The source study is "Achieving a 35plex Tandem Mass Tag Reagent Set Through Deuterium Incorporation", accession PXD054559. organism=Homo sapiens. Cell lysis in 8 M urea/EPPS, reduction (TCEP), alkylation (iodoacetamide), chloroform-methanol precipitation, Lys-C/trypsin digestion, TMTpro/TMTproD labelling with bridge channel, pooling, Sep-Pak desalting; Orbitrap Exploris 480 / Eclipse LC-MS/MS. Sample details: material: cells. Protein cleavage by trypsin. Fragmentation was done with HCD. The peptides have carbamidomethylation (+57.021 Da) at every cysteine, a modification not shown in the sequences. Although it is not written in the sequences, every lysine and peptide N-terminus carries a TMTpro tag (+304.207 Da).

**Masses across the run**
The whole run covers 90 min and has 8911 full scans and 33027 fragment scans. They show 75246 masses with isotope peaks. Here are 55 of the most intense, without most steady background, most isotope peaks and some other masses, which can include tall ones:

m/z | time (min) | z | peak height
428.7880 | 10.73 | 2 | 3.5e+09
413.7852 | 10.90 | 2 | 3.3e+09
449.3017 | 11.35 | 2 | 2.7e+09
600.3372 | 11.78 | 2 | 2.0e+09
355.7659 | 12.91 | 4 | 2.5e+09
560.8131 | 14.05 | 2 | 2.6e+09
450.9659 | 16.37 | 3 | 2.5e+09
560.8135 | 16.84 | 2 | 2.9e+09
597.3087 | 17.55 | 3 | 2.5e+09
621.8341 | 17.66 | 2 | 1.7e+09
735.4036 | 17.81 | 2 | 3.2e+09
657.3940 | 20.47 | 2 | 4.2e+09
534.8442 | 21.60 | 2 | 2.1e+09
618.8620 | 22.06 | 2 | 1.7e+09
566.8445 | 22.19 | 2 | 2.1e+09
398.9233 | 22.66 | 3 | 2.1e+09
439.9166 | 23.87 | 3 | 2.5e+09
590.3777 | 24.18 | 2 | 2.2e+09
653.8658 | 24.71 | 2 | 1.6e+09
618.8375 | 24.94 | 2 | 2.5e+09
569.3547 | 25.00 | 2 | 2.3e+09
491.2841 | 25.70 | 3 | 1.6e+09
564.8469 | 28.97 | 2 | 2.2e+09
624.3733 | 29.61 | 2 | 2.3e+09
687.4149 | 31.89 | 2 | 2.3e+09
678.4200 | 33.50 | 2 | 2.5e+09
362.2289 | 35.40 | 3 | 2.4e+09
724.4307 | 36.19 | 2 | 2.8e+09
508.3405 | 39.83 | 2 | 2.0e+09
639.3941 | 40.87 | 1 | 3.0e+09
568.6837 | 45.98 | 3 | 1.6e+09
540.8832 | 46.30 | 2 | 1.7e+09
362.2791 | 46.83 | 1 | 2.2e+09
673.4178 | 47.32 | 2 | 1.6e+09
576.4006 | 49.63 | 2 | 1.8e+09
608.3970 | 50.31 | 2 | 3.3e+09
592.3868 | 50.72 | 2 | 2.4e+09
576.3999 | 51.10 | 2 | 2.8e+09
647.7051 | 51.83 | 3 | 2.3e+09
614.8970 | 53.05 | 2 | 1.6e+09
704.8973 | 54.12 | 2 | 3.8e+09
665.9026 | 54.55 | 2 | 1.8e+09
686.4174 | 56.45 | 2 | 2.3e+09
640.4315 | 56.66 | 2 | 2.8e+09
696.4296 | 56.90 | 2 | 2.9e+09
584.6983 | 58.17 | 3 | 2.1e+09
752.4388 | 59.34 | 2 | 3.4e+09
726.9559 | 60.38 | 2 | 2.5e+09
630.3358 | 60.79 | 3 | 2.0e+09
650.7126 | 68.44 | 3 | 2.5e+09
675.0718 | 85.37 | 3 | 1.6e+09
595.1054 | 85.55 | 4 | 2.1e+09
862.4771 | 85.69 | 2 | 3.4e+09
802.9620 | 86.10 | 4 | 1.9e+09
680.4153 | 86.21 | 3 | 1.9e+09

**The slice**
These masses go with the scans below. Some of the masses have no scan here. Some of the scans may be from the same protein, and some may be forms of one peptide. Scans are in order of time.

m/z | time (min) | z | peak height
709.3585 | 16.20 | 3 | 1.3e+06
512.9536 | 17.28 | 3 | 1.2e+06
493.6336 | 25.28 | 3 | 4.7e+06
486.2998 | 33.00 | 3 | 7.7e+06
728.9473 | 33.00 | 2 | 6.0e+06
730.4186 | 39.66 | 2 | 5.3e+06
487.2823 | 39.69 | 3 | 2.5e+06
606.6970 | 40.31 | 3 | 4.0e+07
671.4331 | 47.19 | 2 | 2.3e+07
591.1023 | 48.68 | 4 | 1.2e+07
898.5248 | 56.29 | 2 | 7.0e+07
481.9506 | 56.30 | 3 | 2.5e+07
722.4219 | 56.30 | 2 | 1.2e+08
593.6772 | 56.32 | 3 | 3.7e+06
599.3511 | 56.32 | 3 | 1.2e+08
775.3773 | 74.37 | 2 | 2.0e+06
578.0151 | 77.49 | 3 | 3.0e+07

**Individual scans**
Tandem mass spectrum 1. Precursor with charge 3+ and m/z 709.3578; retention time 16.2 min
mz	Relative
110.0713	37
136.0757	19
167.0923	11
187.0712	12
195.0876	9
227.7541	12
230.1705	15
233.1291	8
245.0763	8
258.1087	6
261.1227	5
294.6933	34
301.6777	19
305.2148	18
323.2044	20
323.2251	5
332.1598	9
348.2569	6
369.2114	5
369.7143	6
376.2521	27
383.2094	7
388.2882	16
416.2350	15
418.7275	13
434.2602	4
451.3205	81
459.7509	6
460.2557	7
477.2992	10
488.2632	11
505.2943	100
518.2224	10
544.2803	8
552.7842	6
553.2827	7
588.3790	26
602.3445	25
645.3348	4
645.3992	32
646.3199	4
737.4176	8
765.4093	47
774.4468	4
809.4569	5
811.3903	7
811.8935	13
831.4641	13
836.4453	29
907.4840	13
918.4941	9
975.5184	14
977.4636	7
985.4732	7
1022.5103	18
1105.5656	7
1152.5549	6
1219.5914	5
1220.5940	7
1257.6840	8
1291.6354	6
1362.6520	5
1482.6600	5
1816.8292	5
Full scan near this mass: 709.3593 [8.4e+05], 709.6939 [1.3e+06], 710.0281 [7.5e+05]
What each peak is: 451.32: y1, 588.38: y2, 294.69: y2(2+), 645.40: y3, 323.20: y3(2+), 774.45: y4, 831.46: y5, 416.24: y5(2+), 918.49: y6, 459.75: y6(2+), 975.52: y7, 488.26: y7(2+), 552.78: y8(2+), 1219.59: y9, 811.39: y13(2+), 376.25: b1, 505.29: b2, 602.34: b3, 765.41: b4, 836.45: b5, 907.48: b6, 1022.51: b7, 348.26: a1, 477.30: a2, 737.42: a4, 167.09: int. GH-28, 187.07: int. AD, 195.09: int. GH, 233.13: int. PY-28, 245.08: int. DE, 258.11: int. AAD, 261.12: int. PY, 332.16: int. PYA, 518.22: int. PYAAD, 110.07: imm H, 136.08: imm Y, 305.21: whole tag, 460.26: y6(2+) isotope, 553.28: y8(2+) isotope, 811.89: y13(2+) isotope, 1220.59: y9 isotope
Likeliest peptide: AEPYAADEGSGEGHK - 0.99

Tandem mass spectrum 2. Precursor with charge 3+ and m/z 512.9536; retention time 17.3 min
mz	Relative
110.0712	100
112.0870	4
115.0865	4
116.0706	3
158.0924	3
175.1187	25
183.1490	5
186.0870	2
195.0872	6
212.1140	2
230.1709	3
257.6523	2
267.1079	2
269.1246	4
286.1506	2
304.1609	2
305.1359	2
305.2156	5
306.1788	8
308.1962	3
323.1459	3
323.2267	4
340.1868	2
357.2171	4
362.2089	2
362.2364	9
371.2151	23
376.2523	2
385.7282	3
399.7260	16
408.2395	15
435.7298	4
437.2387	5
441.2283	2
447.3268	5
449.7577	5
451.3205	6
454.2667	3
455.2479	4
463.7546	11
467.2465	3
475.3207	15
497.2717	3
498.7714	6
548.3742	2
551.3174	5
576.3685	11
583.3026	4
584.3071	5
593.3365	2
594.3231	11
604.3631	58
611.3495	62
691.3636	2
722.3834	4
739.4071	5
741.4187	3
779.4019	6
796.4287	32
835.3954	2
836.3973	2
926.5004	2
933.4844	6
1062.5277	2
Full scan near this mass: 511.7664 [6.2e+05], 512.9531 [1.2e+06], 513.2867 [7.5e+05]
What each peak is: 175.12: y1, 304.16: y2, 257.65: y4(2+), 611.35: y5, 306.18: y5(2+), 739.41: y6, 796.43: y7, 933.48: y8, 467.25: y8(2+), 1062.53: y9, 362.24: b1, 475.32: b2, 604.36: b3, 741.42: b4, 371.22: b4(2+), 399.73: b5(2+), 926.50: b6, 463.75: b6(2+), 158.09: y1-17, 286.15: y2-18, 497.27: y4-17, 593.34: y5-18, 594.32: y5-17, 722.38: y6-17, 779.40: y7-17, 362.21: b4-18(2+), 447.33: a2, 576.37: a3, 186.09: int. GQ, 195.09: int. HG, 267.11: int. EH, 308.20: int. PPI, 323.15: int. HGQ, 340.19: int. PIE, 437.24: int. PPIE, 110.07: imm H, 112.09: imm R-17, 305.22: whole tag
Likeliest peptide: GLEHGQPPIER - 0.99

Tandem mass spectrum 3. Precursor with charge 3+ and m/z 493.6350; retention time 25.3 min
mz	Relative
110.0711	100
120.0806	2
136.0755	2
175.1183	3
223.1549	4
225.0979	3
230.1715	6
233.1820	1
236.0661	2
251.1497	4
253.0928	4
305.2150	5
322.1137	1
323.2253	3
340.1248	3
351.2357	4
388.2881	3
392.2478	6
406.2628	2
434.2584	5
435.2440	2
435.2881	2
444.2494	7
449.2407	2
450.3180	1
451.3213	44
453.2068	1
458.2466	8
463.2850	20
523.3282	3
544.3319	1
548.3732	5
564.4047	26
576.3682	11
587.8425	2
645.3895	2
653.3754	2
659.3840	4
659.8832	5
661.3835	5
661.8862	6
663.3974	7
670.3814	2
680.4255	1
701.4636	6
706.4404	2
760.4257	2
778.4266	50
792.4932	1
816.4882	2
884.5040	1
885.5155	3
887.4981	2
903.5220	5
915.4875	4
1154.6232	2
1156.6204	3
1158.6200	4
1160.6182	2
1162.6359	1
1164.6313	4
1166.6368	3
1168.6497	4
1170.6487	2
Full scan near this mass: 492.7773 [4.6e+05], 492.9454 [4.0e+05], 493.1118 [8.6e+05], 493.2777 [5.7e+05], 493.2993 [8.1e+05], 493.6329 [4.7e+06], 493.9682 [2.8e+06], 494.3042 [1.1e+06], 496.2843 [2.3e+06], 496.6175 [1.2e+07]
What each peak is: 451.32: y1, 564.40: y2, 701.46: y3, 351.24: y3(2+), 816.49: y4, 903.52: y5, 392.25: b1, 463.29: b2, 576.37: b3, 663.40: b4, 778.43: b5, 915.49: b6, 458.25: b6(2+), 885.52: y5-18, 645.39: b4-18, 449.24: b6-18(2+), 435.29: a2, 548.37: a3, 223.15: int. HL-28, 225.10: int. DH-28, 251.15: int. HL, 253.09: int. DH, 322.11: int. SDH-18, 340.12: int. SDH, 453.21: int. ISDH, 110.07: imm H, 305.22: whole tag
Likeliest peptide: SAISDHLK - 0.99

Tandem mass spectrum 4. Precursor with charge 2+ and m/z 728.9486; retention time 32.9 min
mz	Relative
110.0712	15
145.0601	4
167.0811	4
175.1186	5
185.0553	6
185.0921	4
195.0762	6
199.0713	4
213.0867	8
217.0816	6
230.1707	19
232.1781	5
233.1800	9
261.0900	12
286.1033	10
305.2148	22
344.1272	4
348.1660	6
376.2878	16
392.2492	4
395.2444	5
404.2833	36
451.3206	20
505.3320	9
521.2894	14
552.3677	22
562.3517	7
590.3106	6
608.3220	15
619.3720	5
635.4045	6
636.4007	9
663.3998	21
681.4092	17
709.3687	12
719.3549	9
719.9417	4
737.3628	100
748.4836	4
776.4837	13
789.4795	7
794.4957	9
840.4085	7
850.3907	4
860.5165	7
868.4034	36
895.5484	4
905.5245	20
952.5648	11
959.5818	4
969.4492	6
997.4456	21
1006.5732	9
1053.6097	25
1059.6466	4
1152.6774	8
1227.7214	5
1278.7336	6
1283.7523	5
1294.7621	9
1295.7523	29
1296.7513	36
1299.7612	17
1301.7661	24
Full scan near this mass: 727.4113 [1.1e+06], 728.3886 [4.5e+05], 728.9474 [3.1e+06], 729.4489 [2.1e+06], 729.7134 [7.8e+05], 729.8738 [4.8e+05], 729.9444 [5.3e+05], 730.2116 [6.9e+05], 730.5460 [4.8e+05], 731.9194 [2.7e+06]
What each peak is: 451.32: y1, 552.37: y2, 681.41: y3, 794.50: y4, 895.55: y5, 952.56: y6, 1053.61: y7, 404.28: b1, 505.33: b2, 562.35: b3, 663.40: b4, 776.48: b5, 905.52: b6, 1006.57: b7, 376.29: a1, 635.40: a4, 748.48: a5, 719.94: prec-18(2+), 305.21: whole tag
Likeliest peptide: VTGTLETK - 0.99

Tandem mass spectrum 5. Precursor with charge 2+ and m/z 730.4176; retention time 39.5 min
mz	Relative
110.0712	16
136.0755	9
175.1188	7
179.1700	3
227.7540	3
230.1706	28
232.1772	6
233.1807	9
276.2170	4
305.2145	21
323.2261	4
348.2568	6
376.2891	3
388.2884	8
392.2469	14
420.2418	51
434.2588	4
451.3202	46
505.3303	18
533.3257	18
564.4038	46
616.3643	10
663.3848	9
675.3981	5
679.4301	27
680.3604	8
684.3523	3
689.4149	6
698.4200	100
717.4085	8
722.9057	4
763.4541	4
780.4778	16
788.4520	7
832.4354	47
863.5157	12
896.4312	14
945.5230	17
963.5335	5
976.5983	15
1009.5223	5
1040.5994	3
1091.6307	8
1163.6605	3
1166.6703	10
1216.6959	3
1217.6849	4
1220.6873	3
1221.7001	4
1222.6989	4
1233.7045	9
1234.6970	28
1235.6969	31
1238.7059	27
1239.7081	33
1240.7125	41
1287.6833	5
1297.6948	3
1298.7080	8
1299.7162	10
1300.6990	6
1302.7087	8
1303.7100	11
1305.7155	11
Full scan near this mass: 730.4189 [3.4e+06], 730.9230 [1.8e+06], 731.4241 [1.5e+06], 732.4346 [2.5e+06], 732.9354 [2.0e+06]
What each peak is: 451.32: y1, 564.40: y2, 679.43: y3, 780.48: y4, 1040.60: y6, 420.24: b1, 533.33: b2, 680.36: b3, 896.43: b5, 1009.52: b6, 763.45: y4-17, 863.52: y5-64, 976.60: y6-64, 616.36: b3-64, 717.41: b4-64, 832.44: b5-64, 945.52: b6-64, 392.25: a1, 505.33: a2, 698.42: prec-64(2+), 305.21: whole tag
Likeliest peptide: DLM[Oxidation]TDLK - 0.99

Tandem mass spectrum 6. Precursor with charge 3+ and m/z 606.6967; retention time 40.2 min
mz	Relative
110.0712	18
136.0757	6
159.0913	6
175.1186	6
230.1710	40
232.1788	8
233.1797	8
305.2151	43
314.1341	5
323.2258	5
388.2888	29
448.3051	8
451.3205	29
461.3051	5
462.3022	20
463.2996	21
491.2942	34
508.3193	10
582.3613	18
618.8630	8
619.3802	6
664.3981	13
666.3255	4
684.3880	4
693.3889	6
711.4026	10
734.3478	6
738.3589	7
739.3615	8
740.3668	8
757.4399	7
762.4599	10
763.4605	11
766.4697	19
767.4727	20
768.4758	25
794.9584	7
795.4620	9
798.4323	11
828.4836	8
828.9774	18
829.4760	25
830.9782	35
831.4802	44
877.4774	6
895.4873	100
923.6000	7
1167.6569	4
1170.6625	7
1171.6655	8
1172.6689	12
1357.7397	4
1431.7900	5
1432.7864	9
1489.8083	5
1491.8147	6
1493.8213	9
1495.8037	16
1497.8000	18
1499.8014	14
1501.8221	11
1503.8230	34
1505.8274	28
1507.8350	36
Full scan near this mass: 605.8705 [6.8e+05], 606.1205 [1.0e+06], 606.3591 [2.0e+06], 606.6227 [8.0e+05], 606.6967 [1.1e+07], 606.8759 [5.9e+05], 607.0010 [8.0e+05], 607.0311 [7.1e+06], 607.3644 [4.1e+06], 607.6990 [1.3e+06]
What each peak is: 451.32: y1, 582.36: y2, 711.40: y3, 798.43: y4, 895.49: y5, 664.40: y6(2+), 491.29: b1, 923.60: b2, 462.30: b2(2+), 618.86: b5(2+), 684.39: b6(2+), 693.39: y3-18, 877.48: y5-18, 463.30: a1, 314.13: int. PSE, 159.09: imm W, 305.22: whole tag
Likeliest peptide: WKPSEMK - 0.99

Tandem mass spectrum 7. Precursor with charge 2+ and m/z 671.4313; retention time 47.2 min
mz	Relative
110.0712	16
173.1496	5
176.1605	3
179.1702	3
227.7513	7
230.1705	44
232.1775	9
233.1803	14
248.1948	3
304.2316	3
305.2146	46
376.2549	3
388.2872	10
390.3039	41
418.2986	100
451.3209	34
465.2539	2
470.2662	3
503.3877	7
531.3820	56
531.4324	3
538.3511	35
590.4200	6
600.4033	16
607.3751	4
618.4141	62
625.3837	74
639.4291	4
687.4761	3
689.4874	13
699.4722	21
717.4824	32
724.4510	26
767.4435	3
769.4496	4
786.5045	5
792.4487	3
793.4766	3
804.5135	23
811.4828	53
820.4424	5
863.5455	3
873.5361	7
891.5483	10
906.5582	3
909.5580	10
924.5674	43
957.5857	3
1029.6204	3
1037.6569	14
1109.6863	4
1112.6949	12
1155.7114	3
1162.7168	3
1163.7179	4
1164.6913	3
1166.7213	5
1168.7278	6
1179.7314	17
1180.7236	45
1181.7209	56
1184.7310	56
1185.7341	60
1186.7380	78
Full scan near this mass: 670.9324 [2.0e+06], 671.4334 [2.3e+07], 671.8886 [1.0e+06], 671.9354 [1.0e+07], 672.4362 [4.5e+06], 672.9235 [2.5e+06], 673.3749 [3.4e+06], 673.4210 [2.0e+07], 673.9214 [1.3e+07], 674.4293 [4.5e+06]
What each peak is: 451.32: y1, 538.35: y2, 625.38: y3, 724.45: y4, 811.48: y5, 924.57: y6, 418.30: b1, 531.38: b2, 618.41: b3, 717.48: b4, 804.51: b5, 891.55: b6, 607.38: y3-18, 793.48: y5-18, 906.56: y6-18, 600.40: b3-18, 699.47: b4-18, 786.50: b5-18, 873.54: b6-18, 390.30: a1, 503.39: a2, 590.42: a3, 689.49: a4, 863.55: a6, 305.21: whole tag
Likeliest peptide: LLSVSSK - 0.99

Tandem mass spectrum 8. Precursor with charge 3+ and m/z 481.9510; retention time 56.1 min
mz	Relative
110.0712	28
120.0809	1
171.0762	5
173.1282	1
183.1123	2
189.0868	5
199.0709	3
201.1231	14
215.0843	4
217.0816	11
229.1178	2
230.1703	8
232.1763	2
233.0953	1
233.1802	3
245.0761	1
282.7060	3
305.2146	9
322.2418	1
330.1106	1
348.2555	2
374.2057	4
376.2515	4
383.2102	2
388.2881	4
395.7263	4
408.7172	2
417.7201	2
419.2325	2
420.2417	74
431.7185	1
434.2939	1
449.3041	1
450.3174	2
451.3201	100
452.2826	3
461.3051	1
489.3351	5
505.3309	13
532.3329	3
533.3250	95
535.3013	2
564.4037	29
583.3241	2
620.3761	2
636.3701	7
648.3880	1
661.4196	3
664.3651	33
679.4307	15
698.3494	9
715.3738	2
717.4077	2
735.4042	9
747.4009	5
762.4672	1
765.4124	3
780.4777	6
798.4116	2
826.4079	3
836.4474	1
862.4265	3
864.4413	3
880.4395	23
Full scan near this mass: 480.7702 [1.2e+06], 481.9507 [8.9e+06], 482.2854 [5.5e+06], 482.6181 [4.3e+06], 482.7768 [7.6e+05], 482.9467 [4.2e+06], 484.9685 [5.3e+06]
Relative to scan 5, this peptide measures about 15.99 Da lighter. The peaks in common include scan 5's b1, b2, y1, y2, y3 and y4. Shifted by that mass: scan 5's b3 to 664.37, b5 to 880.44.
What each peak is: 451.32: y1, 564.40: y2, 282.71: y2(2+), 679.43: y3, 780.48: y4, 420.24: b1, 533.33: b2, 664.37: b3, 765.41: b4, 880.44: b5, 434.29: y1-17, 661.42: y3-18, 762.47: y4-18, 747.40: b4-18, 862.43: b5-18, 505.33: a2, 636.37: a3, 189.09: int. TD-28, 199.07: int. TD-18, 201.12: int. DL-28, 215.08: int. MT-18, 217.08: int. TD, 229.12: int. DL, 233.10: int. MT, 305.21: whole tag
Likeliest peptide: DLMTDLK - 0.99

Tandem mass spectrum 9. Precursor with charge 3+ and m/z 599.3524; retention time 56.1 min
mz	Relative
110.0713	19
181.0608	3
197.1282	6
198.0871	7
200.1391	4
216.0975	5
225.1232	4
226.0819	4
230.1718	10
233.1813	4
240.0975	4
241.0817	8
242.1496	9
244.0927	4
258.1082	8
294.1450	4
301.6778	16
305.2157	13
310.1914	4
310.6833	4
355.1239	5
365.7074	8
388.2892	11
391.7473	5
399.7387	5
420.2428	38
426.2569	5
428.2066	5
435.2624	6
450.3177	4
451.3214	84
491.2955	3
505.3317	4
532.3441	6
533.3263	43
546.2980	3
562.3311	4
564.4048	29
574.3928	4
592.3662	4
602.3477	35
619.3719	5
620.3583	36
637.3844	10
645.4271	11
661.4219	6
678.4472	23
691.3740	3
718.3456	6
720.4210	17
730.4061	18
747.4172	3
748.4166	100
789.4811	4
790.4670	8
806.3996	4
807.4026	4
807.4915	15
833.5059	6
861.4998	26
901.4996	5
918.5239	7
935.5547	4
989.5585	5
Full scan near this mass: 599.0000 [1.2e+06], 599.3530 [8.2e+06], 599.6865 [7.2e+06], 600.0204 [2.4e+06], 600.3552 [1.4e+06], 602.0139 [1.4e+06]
What each peak is: 451.32: y1, 564.40: y2, 678.45: y3, 807.49: y4, 935.55: y5, 420.24: b1, 533.33: b2, 620.36: b3, 748.42: b4, 861.50: b5, 989.56: b6, 661.42: y3-17, 789.48: y4-18, 790.47: y4-17, 918.52: y5-17, 602.35: b3-18, 730.41: b4-18, 505.33: a2, 592.37: a3, 720.42: a4, 833.51: a5, 198.09: int. SQ-18, 216.10: int. SQ, 226.08: int. EN-18, 240.10: int. QE-18, 242.15: int. QL, 244.09: int. EN, 258.11: int. QE, 305.22: whole tag
Likeliest peptide: DLSQLQENLK - 0.99

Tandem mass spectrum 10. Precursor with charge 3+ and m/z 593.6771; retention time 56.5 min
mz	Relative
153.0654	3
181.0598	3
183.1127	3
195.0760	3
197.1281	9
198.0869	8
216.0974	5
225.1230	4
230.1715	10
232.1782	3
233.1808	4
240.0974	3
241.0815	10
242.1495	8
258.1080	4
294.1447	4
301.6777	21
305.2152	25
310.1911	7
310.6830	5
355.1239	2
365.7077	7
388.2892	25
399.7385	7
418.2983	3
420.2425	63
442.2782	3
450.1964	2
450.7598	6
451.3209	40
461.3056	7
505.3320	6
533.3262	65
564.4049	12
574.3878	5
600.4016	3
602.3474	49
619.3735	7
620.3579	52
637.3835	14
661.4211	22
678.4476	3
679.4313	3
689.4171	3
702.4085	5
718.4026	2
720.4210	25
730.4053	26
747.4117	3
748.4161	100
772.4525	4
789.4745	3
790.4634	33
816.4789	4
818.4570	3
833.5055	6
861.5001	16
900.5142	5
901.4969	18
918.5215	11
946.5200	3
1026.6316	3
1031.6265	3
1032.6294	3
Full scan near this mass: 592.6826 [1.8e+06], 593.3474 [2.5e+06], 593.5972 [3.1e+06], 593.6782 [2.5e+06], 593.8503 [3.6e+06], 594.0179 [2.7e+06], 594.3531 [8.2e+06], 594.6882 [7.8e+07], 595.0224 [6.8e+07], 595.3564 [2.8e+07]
Compared with scan 9, this peptide measures about 17.03 Da lighter. The peaks in common include that scan's b1, b2, b3, b4, b5, y1 and y2. Moved by the same mass: scan 9's y3 to 661.42, y4 to 790.46, y5 to 918.52.
What each peak is: 451.32: y1, 564.40: y2, 661.42: y3, 790.46: y4, 918.52: y5, 420.24: b1, 533.33: b2, 620.36: b3, 748.42: b4, 861.50: b5, 772.45: y4-18, 900.51: y5-18, 901.50: y5-17, 450.76: y5-18(2+), 602.35: b3-18, 730.41: b4-18, 505.33: a2, 720.42: a4, 833.51: a5, 198.09: int. SQ-18, 216.10: int. SQ, 240.10: int. QE-18, 242.15: int. QL, 258.11: int. QE, 355.12: int. QEN[Ammonia-loss], 305.22: whole tag
Likeliest peptide: DLSQLQEN[Ammonia-loss]LK - 0.70; alternatively other - 0.30

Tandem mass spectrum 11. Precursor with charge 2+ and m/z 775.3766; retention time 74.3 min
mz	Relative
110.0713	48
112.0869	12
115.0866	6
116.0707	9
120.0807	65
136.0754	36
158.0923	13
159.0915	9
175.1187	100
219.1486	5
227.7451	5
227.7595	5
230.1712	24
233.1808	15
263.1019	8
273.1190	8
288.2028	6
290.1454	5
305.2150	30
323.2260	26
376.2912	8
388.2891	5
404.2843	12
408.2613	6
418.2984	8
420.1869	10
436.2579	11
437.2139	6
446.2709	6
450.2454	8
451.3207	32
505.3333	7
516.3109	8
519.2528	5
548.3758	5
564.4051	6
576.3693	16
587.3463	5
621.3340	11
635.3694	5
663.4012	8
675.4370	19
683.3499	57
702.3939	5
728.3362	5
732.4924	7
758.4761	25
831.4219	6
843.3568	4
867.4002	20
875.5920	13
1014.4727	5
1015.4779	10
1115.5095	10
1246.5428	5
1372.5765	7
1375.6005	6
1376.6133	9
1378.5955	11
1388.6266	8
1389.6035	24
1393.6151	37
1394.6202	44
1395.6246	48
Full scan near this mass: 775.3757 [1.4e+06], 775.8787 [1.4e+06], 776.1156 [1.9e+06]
What each peak is: 175.12: y1, 290.15: y2, 437.21: y3, 683.35: y5, 436.26: b1, 621.33: b3, 867.40: b5, 1014.47: b6, 158.09: y1-17, 273.12: y2-17, 420.19: y3-17, 519.25: y4-17, 408.26: a1, 112.09: imm R-17, 120.08: imm F, 305.22: whole tag
Likeliest peptide: MANMDFVFDR - 0.99

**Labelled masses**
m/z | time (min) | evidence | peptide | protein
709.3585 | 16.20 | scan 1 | AEPYAADEGSGEGHK | USP47
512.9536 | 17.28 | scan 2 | GLEHGQPPIER | USP11
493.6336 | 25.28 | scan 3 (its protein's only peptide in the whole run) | SAISDHLK | CGGBP1 (rests on one peptide)
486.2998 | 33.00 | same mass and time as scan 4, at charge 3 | VTGTLETK | VDAC2
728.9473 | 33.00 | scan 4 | VTGTLETK | VDAC2
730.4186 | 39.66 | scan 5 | DLM[Oxidation]TDLK | ANXA6
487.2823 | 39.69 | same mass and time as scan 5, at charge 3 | DLM[Oxidation]TDLK | ANXA6
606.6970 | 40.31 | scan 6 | WKPSEMK | USP47
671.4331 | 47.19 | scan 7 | LLSVSSK | USP47
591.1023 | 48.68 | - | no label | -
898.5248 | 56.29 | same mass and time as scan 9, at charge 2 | DLSQLQENLK | CCAR1
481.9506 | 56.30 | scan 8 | DLMTDLK | ANXA6
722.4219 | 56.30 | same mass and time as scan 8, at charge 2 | DLMTDLK | ANXA6
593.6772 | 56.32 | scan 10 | DLSQLQEN[Ammonia-loss]LK (uncertain) | CCAR1, if the peptide is right
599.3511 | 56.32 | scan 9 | DLSQLQENLK | CCAR1
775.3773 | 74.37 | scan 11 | MANMDFVFDR | CMTR1
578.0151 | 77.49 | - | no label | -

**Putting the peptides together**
- Scans 1, 6 and 7: 3 peptides of Ubiquitin carboxyl-terminal hydrolase 47 (USP47, Q96K76). These scans cover residues 773-779, 1036-1050 and 1232-1238 of its 1375 residues.